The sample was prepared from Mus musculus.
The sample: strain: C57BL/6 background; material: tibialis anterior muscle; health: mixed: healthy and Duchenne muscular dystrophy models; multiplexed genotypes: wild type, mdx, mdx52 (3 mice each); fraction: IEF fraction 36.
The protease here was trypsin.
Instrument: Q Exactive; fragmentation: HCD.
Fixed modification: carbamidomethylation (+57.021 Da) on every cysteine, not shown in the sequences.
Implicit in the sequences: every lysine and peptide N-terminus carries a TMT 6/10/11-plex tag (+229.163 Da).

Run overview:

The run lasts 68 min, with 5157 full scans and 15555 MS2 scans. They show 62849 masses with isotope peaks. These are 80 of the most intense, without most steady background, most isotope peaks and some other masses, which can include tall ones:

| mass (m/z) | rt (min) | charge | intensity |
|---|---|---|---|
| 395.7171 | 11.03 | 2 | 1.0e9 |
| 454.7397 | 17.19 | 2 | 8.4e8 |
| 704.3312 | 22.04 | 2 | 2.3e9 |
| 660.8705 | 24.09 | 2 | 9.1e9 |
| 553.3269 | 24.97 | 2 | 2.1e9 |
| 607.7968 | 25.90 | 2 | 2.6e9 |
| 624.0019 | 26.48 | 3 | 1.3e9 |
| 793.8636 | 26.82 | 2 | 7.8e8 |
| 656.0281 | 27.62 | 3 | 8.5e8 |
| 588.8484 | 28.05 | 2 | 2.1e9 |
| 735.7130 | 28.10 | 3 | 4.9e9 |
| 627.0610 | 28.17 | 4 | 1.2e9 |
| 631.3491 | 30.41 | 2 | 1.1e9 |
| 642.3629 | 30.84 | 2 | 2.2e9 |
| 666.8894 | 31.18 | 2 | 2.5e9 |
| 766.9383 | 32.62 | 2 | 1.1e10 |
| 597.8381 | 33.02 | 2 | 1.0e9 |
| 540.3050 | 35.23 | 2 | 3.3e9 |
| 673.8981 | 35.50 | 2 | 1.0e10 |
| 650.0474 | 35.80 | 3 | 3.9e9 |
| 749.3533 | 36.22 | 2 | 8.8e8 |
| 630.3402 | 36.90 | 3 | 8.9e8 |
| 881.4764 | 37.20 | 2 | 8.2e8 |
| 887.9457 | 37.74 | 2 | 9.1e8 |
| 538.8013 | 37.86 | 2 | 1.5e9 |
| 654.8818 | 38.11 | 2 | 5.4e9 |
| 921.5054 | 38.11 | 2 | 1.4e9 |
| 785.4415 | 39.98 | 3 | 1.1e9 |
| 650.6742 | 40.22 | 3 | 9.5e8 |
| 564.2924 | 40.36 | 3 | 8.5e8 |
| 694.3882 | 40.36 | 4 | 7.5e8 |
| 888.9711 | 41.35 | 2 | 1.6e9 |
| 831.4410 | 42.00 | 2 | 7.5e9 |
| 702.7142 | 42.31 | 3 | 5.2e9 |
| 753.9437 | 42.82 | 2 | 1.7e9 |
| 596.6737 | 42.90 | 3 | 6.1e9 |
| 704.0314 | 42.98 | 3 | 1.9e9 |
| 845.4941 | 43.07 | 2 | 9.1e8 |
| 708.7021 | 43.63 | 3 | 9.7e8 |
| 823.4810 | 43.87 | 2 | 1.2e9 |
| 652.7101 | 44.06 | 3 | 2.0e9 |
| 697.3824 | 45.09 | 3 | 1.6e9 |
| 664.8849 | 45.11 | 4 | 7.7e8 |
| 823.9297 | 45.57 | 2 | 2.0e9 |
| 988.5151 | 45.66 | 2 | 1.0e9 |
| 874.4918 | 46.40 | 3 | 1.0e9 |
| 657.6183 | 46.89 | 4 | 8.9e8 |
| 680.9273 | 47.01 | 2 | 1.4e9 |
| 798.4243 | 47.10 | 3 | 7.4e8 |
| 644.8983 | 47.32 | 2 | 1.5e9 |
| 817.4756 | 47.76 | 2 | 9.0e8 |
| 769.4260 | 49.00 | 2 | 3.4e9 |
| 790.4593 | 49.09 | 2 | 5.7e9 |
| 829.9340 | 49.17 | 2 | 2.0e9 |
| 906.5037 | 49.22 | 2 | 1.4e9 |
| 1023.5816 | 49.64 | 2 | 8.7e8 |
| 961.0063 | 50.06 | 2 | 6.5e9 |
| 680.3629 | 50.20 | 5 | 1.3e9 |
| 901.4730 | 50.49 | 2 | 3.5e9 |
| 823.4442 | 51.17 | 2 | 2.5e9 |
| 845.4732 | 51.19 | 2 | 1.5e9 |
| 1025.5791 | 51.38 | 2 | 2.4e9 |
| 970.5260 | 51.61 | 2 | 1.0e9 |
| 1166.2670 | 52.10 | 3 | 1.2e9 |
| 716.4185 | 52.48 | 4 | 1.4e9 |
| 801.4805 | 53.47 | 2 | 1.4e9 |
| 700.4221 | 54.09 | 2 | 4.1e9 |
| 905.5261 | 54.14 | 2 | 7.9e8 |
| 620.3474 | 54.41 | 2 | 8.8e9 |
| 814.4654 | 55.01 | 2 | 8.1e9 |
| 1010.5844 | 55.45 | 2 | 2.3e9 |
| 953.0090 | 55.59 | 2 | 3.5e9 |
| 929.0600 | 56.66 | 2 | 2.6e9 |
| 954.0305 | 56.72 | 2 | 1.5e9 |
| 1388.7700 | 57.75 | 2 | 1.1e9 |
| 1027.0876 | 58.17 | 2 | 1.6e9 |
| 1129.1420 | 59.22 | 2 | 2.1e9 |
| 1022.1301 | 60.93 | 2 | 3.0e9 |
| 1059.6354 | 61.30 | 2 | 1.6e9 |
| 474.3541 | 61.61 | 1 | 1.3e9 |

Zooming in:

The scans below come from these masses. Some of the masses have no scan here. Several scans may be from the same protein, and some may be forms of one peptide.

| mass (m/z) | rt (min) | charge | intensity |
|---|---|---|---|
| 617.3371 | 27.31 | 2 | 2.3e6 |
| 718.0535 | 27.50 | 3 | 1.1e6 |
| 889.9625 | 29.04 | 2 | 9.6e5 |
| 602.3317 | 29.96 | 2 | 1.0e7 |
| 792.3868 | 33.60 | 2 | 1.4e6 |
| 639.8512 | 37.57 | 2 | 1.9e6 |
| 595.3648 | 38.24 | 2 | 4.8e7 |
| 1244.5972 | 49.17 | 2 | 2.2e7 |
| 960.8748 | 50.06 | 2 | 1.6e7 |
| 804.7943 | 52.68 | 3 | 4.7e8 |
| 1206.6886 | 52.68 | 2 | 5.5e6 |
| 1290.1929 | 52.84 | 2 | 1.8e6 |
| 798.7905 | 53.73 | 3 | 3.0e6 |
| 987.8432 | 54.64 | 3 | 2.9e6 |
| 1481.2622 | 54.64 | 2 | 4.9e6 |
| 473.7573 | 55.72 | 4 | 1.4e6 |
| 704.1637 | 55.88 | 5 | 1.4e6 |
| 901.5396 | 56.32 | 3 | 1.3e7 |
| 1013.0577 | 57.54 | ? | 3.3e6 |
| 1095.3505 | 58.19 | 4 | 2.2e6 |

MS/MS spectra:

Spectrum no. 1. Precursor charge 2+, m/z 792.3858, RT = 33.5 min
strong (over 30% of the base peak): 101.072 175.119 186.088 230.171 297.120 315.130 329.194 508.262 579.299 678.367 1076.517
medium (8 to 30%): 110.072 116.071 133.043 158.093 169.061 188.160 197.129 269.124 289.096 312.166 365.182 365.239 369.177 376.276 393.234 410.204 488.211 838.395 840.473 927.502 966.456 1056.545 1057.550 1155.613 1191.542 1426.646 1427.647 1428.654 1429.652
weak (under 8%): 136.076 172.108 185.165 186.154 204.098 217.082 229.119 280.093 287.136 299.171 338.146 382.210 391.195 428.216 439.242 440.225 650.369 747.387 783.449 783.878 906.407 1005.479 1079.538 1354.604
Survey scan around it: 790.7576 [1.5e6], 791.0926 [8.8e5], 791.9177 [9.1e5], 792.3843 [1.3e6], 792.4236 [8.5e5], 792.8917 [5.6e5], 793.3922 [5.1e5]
Fragment assignments:
- y1 +R, 175.119
- y3 +SE, 391.195
- y7, 906.407
- y8 +V, 1005.479
- y9 +A, 1076.517
- y10 +D, 1191.542
- b1 +Y, 393.234
- b2 +D, 508.262
- b3 +A, 579.299
- b4 +V, 678.367
- b5 +C, 838.395
- b6 +Q, 966.456
- b7 +I, 1079.538
- y1-NH3, 158.093
- y2-NH3, 287.136
- y4-NH3, 488.211
- y6-NH3^2, 365.182
- a1, 365.239
- a4, 650.369
- precursor-NH3^2, 783.878
- immonium Q, 101.072
- immonium C(cam), 133.043
- immonium Y, 136.076
- tag ion, 230.171
What it could be:
- YDAVCQINSER [99%]

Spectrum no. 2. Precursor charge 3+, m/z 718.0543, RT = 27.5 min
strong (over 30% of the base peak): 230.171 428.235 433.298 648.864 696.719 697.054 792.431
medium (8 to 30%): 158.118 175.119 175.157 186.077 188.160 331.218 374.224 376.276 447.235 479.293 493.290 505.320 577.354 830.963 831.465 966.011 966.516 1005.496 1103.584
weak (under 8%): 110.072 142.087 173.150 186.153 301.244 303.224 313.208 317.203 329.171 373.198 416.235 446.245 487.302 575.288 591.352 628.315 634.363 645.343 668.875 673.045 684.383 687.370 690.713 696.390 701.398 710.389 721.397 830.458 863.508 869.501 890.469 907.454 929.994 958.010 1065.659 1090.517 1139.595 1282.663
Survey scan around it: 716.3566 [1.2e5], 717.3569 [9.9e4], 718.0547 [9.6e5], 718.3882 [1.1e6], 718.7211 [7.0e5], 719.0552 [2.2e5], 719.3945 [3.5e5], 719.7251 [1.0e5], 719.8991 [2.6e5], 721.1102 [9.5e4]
Fragment assignments:
- y1 +K, 376.276
- y2 +E, 505.320
- y3 +E, 634.363
- y4 +S, 721.397
- y5 +A, 792.431
- y6 +D, 907.454
- y8 +PV, 1103.584
- y11^2 +GE(me)K, 830.963
- b2-CH4SO, 428.235
- b4-CH4SO, 628.315
- precursor-CH4SO^3, 696.719
- tag ion, 230.171
- precursor-CH4SO^3 13C, 697.054
- y11^2 13C, 831.465
What it could be:
- M(ox)DGE(me)KPVDASEEK [35%]

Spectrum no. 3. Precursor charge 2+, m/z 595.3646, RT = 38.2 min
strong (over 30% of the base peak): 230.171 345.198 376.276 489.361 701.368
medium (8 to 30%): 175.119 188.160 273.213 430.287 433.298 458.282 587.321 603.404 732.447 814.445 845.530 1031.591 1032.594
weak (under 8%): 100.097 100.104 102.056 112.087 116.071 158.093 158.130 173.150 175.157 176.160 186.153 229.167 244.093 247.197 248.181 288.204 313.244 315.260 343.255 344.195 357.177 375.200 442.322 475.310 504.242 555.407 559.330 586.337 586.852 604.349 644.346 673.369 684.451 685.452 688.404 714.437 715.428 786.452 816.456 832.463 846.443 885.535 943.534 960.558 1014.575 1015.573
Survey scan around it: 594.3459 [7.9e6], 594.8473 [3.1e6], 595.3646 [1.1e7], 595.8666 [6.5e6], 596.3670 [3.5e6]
Fragment assignments:
- y1 +K, 376.276
- y2 +G, 433.298
- y4 +GI, 603.404
- y5 +E, 732.447
- y6 +L, 845.530
- b1 +D, 345.198
- b2 +L, 458.282
- b3 +E, 587.321
- b4 +G, 644.346
- b6 +IG, 814.445
- y5-H2O, 714.437
- a2, 430.287
- a3, 559.330
- a6, 786.452
- precursor-NH3^2, 586.852
- int(EGIG), 357.177
- immonium E, 102.056
- tag ion, 230.171
What it could be:
- DLEGIGK [98%]
Further peaks fit a co-eluting peptide: LVIEEAER/2 at m/z 594.35, with y1 175.119, y3 375.200, b2 442.322, y4 504.242, b3 555.407, b4 684.451

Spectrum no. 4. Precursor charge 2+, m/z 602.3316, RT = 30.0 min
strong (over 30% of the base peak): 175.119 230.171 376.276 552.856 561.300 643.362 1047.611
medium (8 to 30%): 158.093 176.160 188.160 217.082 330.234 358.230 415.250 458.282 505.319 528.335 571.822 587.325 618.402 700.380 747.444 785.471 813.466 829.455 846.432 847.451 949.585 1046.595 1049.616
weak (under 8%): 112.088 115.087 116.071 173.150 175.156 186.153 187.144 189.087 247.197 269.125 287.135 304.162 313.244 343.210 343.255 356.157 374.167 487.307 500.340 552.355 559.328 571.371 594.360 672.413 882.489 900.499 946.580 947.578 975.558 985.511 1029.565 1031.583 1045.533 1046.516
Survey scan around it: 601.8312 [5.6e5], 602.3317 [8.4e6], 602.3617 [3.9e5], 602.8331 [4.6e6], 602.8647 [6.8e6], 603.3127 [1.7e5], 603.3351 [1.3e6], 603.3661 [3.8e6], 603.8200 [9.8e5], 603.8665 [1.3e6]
Fragment assignments:
- y1 +R, 175.119
- y2 +E, 304.162
- y5 +GLS, 561.300
- y8 +GLD, 846.432
- b1 +Q, 358.230
- b2 +G, 415.250
- b3 +L, 528.335
- b4 +D, 643.362
- b5 +G, 700.380
- b6 +L, 813.466
- b7 +S, 900.499
- y1-NH3, 158.093
- y2-NH3, 287.135
- y3-NH3, 374.167
- b7-H2O, 882.489
- a1, 330.234
- a3, 500.340
- a6, 785.471
- immonium R-NH3, 112.088
- tag ion, 230.171
What it could be:
- QGLDGLSER [99%]

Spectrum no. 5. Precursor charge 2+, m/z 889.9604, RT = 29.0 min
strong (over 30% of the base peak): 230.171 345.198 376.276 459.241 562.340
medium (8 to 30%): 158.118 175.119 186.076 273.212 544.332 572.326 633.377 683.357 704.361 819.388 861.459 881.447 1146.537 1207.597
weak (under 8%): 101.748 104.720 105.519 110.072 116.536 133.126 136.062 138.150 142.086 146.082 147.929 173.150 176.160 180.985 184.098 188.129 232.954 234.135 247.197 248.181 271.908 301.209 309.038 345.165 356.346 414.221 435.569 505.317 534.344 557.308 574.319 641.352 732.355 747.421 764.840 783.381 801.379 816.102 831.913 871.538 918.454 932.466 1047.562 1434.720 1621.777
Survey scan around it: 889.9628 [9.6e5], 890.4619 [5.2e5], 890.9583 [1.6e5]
Fragment assignments:
- y1 +K, 376.276
- y2 +E, 505.317
- y3 +G, 562.340
- y4 +A, 633.377
- y5 +N, 747.421
- y6 +N, 861.459
- y8 +SV, 1047.562
- y9 +C, 1207.597
- y11 +NL, 1434.720
- b1 +D, 345.198
- b2 +N, 459.241
- b3 +L, 572.326
- b4 +C, 732.355
- b5 +S, 819.388
- b6 +V, 918.454
- b8 +NN, 1146.537
- b5-H2O, 801.379
- a3, 544.332
- a4, 704.361
- precursor-NH3^2, 881.447
- tag ion, 230.171
What it could be:
- DNLCSVNNAGEK [99%]

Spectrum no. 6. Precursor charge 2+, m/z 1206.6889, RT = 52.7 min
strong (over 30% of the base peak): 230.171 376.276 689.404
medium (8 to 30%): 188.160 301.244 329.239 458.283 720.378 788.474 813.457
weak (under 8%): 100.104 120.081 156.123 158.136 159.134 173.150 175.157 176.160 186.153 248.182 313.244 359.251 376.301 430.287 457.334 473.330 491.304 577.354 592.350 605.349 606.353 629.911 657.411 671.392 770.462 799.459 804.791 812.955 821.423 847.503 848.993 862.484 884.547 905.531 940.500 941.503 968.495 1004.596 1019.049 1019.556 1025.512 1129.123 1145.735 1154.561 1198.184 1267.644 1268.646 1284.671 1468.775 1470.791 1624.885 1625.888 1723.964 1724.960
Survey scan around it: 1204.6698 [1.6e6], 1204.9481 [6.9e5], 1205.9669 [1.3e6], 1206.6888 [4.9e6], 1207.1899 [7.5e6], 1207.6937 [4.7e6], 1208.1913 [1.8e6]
Fragment assignments:
- y1 +K, 376.276
- y2 +D, 491.304
- y3 +T, 592.350
- y4 +P, 689.404
- y5 +V, 788.474
- y6 +K, 1145.735
- y7^2 +L, 629.911
- b1 +V, 329.239
- b2 +E, 458.283
- b3 +F, 605.349
- b4 +D, 720.378
- b5 +T, 821.423
- b6 +F, 968.495
- b7 +G, 1025.512
- b8 +E, 1154.561
- b9 +L, 1267.644
- b10 +K, 1624.885
- b10^2, 812.955
- b11 +V, 1723.964
- b11^2, 862.484
- b14^2 +PTD, 1019.049
- y1-NH3, 359.251
- y4-H2O, 671.392
- y5-H2O, 770.462
- a1, 301.244
- a2, 430.287
- a3, 577.354
- a6, 940.500
- precursor-NH3^2, 1198.184
- int(KV), 457.334
- int(GELK), 657.411
- immonium F, 120.081
- tag ion, 230.171
- b10^2 13C, 813.457
- a6 13C, 941.503
- b14^2 13C, 1019.556
- b10 13C, 1625.888
- b11 13C, 1724.960
What it could be:
- VEFDTFGELKVPTDK [99%]

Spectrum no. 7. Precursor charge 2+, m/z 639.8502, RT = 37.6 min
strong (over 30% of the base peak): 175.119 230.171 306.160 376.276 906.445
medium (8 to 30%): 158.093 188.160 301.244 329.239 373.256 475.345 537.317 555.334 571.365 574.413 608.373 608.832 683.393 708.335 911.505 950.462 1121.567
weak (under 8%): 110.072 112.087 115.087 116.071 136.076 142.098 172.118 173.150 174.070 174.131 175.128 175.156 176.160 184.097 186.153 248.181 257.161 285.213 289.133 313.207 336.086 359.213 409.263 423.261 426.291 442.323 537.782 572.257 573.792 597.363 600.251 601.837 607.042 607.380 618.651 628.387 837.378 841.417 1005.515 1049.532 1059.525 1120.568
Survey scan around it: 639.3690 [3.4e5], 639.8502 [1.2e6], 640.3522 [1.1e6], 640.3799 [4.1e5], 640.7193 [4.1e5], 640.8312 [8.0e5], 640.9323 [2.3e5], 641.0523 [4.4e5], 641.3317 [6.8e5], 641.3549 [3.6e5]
Fragment assignments:
- y1 +R, 175.119
- y3 +VV, 373.256
- y6 +GM(diox)D, 708.335
- y7 +E, 837.378
- y8 +L, 950.462
- b1 +V, 329.239
- b2 +L, 442.323
- b3 +E, 571.365
- b4 +G, 628.387
- b6 +M(diox)D, 906.445
- b7 +V, 1005.515
- y1-NH3, 158.093
- y2-NH3, 257.161
- a1, 301.244
- int(GM(diox)D), 336.086
- immonium R-NH3, 112.087
- tag ion, 230.171
What it could be:
- VLEGM(diox)DVVR [90%]

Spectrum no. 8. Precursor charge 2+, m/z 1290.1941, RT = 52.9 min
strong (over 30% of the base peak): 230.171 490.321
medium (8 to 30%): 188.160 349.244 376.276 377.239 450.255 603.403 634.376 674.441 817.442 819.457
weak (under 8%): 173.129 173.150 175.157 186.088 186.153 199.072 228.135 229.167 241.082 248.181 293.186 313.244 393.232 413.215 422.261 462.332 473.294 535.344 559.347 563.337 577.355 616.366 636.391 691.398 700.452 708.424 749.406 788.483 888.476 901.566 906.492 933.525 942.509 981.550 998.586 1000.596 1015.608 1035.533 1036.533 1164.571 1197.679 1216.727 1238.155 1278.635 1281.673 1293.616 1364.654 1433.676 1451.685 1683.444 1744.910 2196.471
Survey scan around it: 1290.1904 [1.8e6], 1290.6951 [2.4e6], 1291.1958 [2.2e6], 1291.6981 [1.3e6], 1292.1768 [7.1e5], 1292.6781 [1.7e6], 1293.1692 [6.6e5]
Fragment assignments:
- y1 +K, 376.276
- y3 +IN, 603.403
- y4 +A, 674.441
- y5 +N, 788.483
- y6 +L, 901.566
- y7 +N, 1015.608
- b1 +F, 377.239
- b2 +L, 490.321
- b3 +S, 577.355
- b4 +G, 634.376
- b5 +G, 691.398
- b6 +Q, 819.457
- b7 +S, 906.492
- b8 +E, 1035.533
- b9 +E, 1164.571
- b10 +E, 1293.616
- b11 +A, 1364.654
- b12 +S, 1451.685
- y2-NH3, 473.294
- y7-NH3, 998.586
- y18-H2O^2, 1036.533
- b3-H2O, 559.347
- b4-H2O, 616.366
- b7-H2O, 888.476
- b12-H2O, 1433.676
- a1, 349.244
- a2, 462.332
- precursor-NH3^2, 1281.673
- int(GQ), 186.088
- int(IN), 228.135
- int(NLNA), 413.215
- tag ion, 230.171
What it could be:
- FLSGGQSEEEASINLNAINK [99%]

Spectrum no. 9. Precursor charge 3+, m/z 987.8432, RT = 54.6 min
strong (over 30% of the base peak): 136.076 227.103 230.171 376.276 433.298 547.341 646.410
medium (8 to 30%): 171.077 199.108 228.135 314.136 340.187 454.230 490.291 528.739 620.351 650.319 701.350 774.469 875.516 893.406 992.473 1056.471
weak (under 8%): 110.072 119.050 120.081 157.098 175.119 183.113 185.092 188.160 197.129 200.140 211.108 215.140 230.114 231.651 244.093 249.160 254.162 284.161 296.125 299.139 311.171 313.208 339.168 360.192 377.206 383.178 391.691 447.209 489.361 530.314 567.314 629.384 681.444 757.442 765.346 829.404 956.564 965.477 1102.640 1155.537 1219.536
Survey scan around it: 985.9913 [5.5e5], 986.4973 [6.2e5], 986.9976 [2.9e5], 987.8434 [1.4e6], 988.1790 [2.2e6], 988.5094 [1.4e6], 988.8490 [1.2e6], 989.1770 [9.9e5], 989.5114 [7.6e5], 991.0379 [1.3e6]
Fragment assignments:
- y1 +K, 376.276
- y2 +G, 433.298
- y3 +N, 547.341
- y4 +V, 646.410
- y5 +Q, 774.469
- y6 +T, 875.516
- y8 +NL, 1102.640
- b1 +M(ox), 377.206
- b2 +L, 490.291
- b3 +C, 650.319
- b4 +D, 765.346
- b5 +Q, 893.406
- b6 +Y, 1056.471
- b7 +Y, 1219.536
- y3-NH3, 530.314
- y4-NH3, 629.384
- y5-NH3, 757.442
- b4-CH4SO, 701.350
- b5-CH4SO, 829.404
- b6-CH4SO, 992.473
- b7-CH4SO, 1155.537
- int(SP-CO), 157.098
- int(SP), 185.092
- int(LT-H2O), 197.129
- int(PE-CO), 199.108
- int(LN-CO), 200.140
- int(LT), 215.140
- int(PE), 227.103
- int(LN), 228.135
- int(TQ), 230.114
- int(DQ), 244.093
- int(SPE-H2O), 296.125
- int(SPE), 314.136
- int(PEL), 340.187
- int(PELN), 454.230
- int(PELNL), 567.314
- immonium Y, 136.076
- tag ion, 230.171
What it could be:
- M(ox)LCDQYYLTSPELNLTQVNGK [99%]

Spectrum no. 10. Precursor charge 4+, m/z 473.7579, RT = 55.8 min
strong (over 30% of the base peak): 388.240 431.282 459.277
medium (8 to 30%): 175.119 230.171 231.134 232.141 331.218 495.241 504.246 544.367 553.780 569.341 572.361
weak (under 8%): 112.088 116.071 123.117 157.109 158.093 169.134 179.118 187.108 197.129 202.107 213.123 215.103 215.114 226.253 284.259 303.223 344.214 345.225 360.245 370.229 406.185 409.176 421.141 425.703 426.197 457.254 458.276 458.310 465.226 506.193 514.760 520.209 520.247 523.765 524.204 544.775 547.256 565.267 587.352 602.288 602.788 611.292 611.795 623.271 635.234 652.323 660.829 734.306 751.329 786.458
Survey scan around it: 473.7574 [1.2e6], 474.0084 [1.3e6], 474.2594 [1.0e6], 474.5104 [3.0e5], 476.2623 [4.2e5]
Fragment assignments:
- y1 +R, 175.119
- y2 +G, 232.141
- y3 +L, 345.225
- y4 +L, 458.310
- y5 +E, 587.352
- y7^2 +GE(k), 406.185
- y9^2 +PV, 504.246
- y10^2 +V, 553.780
- y11^2 +D, 611.292
- y12^2 +V, 660.829
- b1 +T, 331.218
- b2 +G, 388.240
- b3 +A, 459.277
- b4 +I, 572.361
- b6 +VD, 786.458
- y1-H2O, 157.109
- y1-NH3, 158.093
- y2-NH3, 215.114
- y5-H2O, 569.341
- y9-H2O^2, 495.241
- y10-H2O^2, 544.775
- y11-H2O^2, 602.288
- y11-NH3^2, 602.788
- y12-NH3^2, 652.323
- b2-H2O, 370.229
- a1, 303.223
- a2, 360.245
- a3, 431.282
- a4, 544.367
- int(VP-CO), 169.134
- int(VD-CO), 187.108
- int(VP), 197.129
- int(VD), 215.103
- immonium R-NH3, 112.088
- tag ion, 230.171
- y11^2 13C, 611.795
What it could be:
- TGAIVDVPVGEELLGR + a potassium ion in place of a proton (+37.956 Da) (site open) [90%]

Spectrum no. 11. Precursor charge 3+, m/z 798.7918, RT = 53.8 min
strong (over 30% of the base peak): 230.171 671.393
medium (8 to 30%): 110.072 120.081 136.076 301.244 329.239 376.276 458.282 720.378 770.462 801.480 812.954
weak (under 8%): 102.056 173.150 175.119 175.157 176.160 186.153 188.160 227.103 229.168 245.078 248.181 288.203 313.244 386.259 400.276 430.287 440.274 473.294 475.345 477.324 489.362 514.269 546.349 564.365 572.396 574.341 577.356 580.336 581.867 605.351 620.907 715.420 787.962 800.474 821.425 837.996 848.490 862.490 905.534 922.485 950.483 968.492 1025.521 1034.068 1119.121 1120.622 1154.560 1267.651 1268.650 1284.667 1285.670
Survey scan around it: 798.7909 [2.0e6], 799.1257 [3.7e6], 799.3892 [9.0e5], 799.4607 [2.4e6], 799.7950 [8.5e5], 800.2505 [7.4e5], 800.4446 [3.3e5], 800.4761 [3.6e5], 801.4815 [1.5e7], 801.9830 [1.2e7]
Relative to scan 6, the neutral mass is about 18.01 Da lighter. Recurring here: scan 6's b5, b6, b7, b8, b9, b10^2, b11^2 and y1. Shifted by that mass, divided by the ion's charge: scan 6's y2 to 473.294, y3 to 574.341, y4 to 671.393, y5 to 770.462, y7^2 to 620.907.
Fragment assignments:
- y1 +K, 376.276
- y2 +D(-h2o), 473.294
- y3 +T, 574.341
- y4 +P, 671.393
- y5 +V, 770.462
- y6^2 +K, 564.365
- y7^2 +L, 620.907
- y11^2, 837.996
- b1 +V, 329.239
- b2 +E, 458.282
- b3 +F, 605.351
- b4 +D, 720.378
- b5 +T, 821.425
- b6 +F, 968.492
- b7 +G, 1025.521
- b8 +E, 1154.560
- b9 +L, 1267.651
- b10^2 +K, 812.954
- b11^2 +V, 862.490
- b2-H2O, 440.274
- b6-H2O, 950.483
- a1, 301.244
- a2, 430.287
- a3, 577.356
- immonium E, 102.056
- immonium F, 120.081
- tag ion, 230.171
- b9 13C, 1268.650
What it could be:
- VEFDTFGELKVPTD(-h2o)K [85%]

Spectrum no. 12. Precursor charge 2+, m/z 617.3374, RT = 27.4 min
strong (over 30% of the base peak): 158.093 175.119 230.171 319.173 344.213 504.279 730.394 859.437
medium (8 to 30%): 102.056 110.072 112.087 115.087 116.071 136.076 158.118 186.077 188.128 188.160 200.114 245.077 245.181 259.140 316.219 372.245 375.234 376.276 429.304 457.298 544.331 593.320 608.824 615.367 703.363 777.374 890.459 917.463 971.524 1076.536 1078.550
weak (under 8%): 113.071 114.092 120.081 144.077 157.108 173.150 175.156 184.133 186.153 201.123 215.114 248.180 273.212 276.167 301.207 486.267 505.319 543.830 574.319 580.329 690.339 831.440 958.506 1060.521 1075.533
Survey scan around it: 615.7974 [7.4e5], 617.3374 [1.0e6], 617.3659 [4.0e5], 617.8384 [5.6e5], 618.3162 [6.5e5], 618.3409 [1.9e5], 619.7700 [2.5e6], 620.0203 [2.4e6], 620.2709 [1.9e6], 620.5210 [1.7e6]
Fragment assignments:
- y1 +R, 175.119
- y2 +T, 276.167
- y3 +V, 375.234
- y4 +E, 504.279
- y6 +AD, 690.339
- y7 +S, 777.374
- y8 +L, 890.459
- b1 +N, 344.213
- b2 +L, 457.298
- b3 +S, 544.331
- b4 +A, 615.367
- b5 +D, 730.394
- b6 +E, 859.437
- b7 +V, 958.506
- y1-H2O, 157.108
- y1-NH3, 158.093
- y2-NH3, 259.140
- y4-H2O, 486.267
- a1, 316.219
- a2, 429.304
- a6, 831.440
- precursor-NH3^2, 608.824
- int(LS), 201.123
- int(DE), 245.077
- immonium E, 102.056
- immonium R-NH3, 112.087
- tag ion, 230.171
What it could be:
- NLSADEVTR [99%]

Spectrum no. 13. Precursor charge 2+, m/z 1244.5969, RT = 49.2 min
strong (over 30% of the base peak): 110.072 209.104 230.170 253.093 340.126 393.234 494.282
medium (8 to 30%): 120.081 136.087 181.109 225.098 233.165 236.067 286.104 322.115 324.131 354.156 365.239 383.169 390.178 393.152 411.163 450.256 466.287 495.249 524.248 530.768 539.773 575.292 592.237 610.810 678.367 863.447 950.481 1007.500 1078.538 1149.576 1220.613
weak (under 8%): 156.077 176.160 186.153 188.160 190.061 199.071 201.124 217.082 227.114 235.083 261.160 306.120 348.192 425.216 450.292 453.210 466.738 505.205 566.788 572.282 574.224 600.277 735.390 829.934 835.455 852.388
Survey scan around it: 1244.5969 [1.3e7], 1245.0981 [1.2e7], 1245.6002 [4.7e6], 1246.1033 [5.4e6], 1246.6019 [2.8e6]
Fragment assignments:
- y3 +HAY, 390.178
- y4 +N(deam), 505.205
- y5 +S, 592.237
- y7 +FI, 852.388
- b1 +Y, 393.234
- b2 +T, 494.282
- b4 +PS, 678.367
- b5 +G, 735.390
- b6 +Q, 863.447
- b7 +S, 950.481
- b8 +G, 1007.500
- b9 +A, 1078.538
- b10 +A, 1149.576
- b11 +A, 1220.613
- y5-H2O, 574.224
- a1, 365.239
- a2, 466.287
- a6, 835.455
- int(HA-CO), 181.109
- int(SE-H2O), 199.071
- int(SL), 201.124
- int(HA), 209.104
- int(SE), 217.082
- int(N(deam)H-CO), 225.098
- int(LF-CO), 233.165
- int(N(deam)H), 253.093
- int(LF), 261.160
- int(SN(deam)H-H2O), 322.115
- int(N(deam)HA), 324.131
- int(SN(deam)H), 340.126
- int(SLF), 348.192
- int(SN(deam)HA), 411.163
- int(ISN(deam)H), 453.210
- immonium H, 110.072
- immonium F, 120.081
- tag ion, 230.170
What it could be:
- YTPSGQSGAAASESLFISN(deam)HAY [99%]

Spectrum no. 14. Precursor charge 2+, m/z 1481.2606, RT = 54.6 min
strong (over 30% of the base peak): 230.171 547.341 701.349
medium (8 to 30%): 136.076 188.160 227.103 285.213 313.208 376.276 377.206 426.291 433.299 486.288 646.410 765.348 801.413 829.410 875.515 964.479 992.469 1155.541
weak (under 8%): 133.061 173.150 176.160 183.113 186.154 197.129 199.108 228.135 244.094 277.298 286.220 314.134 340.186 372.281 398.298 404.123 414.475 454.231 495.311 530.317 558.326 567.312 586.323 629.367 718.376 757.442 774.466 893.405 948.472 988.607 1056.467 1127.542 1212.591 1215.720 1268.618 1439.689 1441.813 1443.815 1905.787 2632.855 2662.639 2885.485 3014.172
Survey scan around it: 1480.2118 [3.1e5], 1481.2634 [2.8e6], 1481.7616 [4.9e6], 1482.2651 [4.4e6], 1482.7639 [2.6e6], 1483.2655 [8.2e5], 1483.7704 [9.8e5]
The same neutral mass as scan 9, in a different charge state and at about the same time. The peaks in common include that scan's b5, b6, y1, y2, y3, y4, y5 and y6.
Fragment assignments:
- y1 +K, 376.276
- y2 +G, 433.299
- y3 +N, 547.341
- y4 +V, 646.410
- y5 +Q, 774.466
- y6 +T, 875.515
- y7 +L, 988.607
- y9 +LN, 1215.720
- y11 +PE, 1441.813
- b1 +M(ox), 377.206
- b4 +LCD, 765.348
- b5 +Q, 893.405
- b6 +Y, 1056.467
- y3-NH3, 530.317
- y5-NH3, 757.442
- b2-CH4SO, 426.291
- b3-CH4SO, 586.323
- b4-CH4SO, 701.349
- b5-CH4SO, 829.410
- b6-CH4SO, 992.469
- b7-CH4SO, 1155.541
- b8-CH4SO, 1268.618
- int(SPE), 314.134
- int(PEL), 340.186
- int(CDQ), 404.123
- int(PELN), 454.231
- int(PELNL), 567.312
- immonium Y, 136.076
- tag ion, 230.171
What it could be:
- M(ox)LCDQYYLTSPELNLTQVNGK [99%]

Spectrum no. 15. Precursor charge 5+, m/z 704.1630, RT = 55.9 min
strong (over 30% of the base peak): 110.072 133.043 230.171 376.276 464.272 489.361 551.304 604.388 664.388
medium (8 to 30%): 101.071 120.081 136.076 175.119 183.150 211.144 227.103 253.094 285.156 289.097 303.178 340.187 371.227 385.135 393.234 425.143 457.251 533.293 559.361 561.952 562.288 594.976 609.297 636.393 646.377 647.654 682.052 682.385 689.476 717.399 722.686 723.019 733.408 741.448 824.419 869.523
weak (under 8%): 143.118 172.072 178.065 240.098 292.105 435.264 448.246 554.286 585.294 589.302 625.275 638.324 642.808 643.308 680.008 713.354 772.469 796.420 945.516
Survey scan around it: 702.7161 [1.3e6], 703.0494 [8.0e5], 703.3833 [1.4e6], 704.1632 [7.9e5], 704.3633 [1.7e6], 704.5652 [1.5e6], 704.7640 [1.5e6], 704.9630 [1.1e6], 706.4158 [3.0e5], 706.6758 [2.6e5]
Fragment assignments:
- y1 +K, 376.276
- y2 +L, 489.361
- y3 +D, 604.388
- y4 +H, 741.448
- y4^2, 371.227
- y6^2 +GD, 457.251
- b1 +Y, 393.234
- b2 +A, 464.272
- b3 +S, 551.304
- b4 +I, 664.388
- b5 +C, 824.419
- y6-H2O^2, 448.246
- y8-H2O^2, 554.286
- b3-H2O, 533.293
- b4-H2O, 646.377
- a4, 636.393
- a5, 796.420
- int(NG), 172.072
- int(PI-CO), 183.150
- int(PI), 211.144
- int(PE), 227.103
- int(DH), 253.094
- int(NGI), 285.156
- int(CQ), 289.097
- int(PEI), 340.187
- int(PDGD), 385.135
- int(DGDH), 425.143
- immonium Q, 101.071
- immonium H, 110.072
- immonium C(cam), 133.043
- immonium Y, 136.076
- tag ion, 230.171
What it could be:
- YASICQQNGIVPIVEPEILPDGDHDLK with a calcium ion in place of two protons (+37.947 Da); the site is not settled [40%]

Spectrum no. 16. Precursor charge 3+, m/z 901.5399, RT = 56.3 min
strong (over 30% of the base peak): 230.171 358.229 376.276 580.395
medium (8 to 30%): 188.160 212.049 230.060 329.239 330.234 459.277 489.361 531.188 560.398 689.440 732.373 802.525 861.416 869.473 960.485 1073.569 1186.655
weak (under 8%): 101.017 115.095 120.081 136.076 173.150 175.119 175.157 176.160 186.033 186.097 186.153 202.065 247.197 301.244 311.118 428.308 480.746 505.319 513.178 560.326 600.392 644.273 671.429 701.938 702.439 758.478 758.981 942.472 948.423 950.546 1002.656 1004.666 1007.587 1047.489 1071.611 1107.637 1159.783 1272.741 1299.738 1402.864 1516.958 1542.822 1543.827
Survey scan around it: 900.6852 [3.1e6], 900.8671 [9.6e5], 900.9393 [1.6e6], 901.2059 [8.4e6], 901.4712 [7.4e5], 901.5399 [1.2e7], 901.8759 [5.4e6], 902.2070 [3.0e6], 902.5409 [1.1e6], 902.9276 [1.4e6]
Fragment assignments:
- y1 +K, 376.276
- y2 +I, 489.361
- y3 +A, 560.398
- y4 +E, 689.440
- y5 +L, 802.525
- y6 +K, 1159.783
- y6^2, 580.395
- y8 +QD, 1402.864
- y8^2, 701.938
- y9^2 +I, 758.478
- b1 +Q, 358.229
- b2 +T, 459.277
- b3 +T, 560.326
- b5 +GD, 732.373
- b6 +E, 861.416
- b7 +V, 960.485
- b8 +L, 1073.569
- b9 +I, 1186.655
- b10 +I, 1299.738
- b12 +QD, 1542.822
- b13^2 +K, 950.546
- b15^2 +LE, 1071.611
- y4-H2O, 671.429
- b7-H2O, 942.472
- a1, 330.234
- int(KLE), 600.392
- tag ion, 230.171
- y8^2 13C, 702.439
- y9^2 13C, 758.981
- b12 13C, 1543.827
What it could be:
- QTTGDEVLIIQDKLEAIK with an M+1 precursor [99%]

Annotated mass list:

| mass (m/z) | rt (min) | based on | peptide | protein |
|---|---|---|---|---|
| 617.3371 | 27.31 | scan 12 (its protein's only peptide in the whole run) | NLSADEVTR | Ndufa2 (rests on one peptide) |
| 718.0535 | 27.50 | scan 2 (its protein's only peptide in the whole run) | M(ox)DGE(me)KPVDASEEK (only a guess) | Tars1, if the peptide is right (rests on one peptide) |
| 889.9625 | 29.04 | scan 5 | DNLCSVNNAGEK | Dst |
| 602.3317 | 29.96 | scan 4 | QGLDGLSER | Aldoa (or a close relative) |
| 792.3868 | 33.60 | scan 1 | YDAVCQINSER | Dst |
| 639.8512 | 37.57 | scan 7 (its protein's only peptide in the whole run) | VLEGM(diox)DVVR | Ppib (rests on one peptide) |
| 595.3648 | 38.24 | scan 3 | DLEGIGK | Dst |
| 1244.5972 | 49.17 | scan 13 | YTPSGQSGAAASESLFISN(deam)HAY | Aldoa |
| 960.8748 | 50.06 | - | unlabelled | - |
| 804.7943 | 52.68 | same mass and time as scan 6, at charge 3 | VEFDTFGELKVPTDK | Fh |
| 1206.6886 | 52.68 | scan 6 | VEFDTFGELKVPTDK | Fh |
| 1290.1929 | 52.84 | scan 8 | FLSGGQSEEEASINLNAINK | Aldoa |
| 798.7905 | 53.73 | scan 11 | VEFDTFGELKVPTD(-h2o)K | Fh |
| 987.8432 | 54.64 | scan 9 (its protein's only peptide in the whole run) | M(ox)LCDQYYLTSPELNLTQVNGK | Pdk4 (rests on one peptide) |
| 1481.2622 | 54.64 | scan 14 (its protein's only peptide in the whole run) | M(ox)LCDQYYLTSPELNLTQVNGK | Pdk4 (rests on one peptide) |
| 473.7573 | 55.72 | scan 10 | TGAIVDVPVGEELLGR with a potassium ion in place of a proton (+37.956 Da) (unlocalised) | Atp5f1a |
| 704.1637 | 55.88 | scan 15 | YASICQQNGIVPIVEPEILPDGDHDLK, carrying a calcium ion in place of two protons (+37.947 Da) at an undetermined site (only a guess) | Aldoa (or a close relative), if the peptide is right |
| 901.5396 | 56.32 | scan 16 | QTTGDEVLIIQDKLEAIK with an M+1 precursor | Dst |
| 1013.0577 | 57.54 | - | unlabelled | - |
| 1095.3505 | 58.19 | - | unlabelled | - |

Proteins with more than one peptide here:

- Scans 1, 3, 5 and 16: 4 peptides of Dystonin (Dst, Q91ZU6). These scans cover residues 1283-1289, 2948-2959, 5502-5519 and 5740-5750 of its 7393 residues.
- Scans 4, 8 and 13: 3 peptides of Fructose-bisphosphate aldolase A (Aldoa, P05064). These scans cover residues 126-134, 270-289 and 343-364 of its 364 residues. 1 of the peptides could also come from a close relative. Scan 15 may belong here too.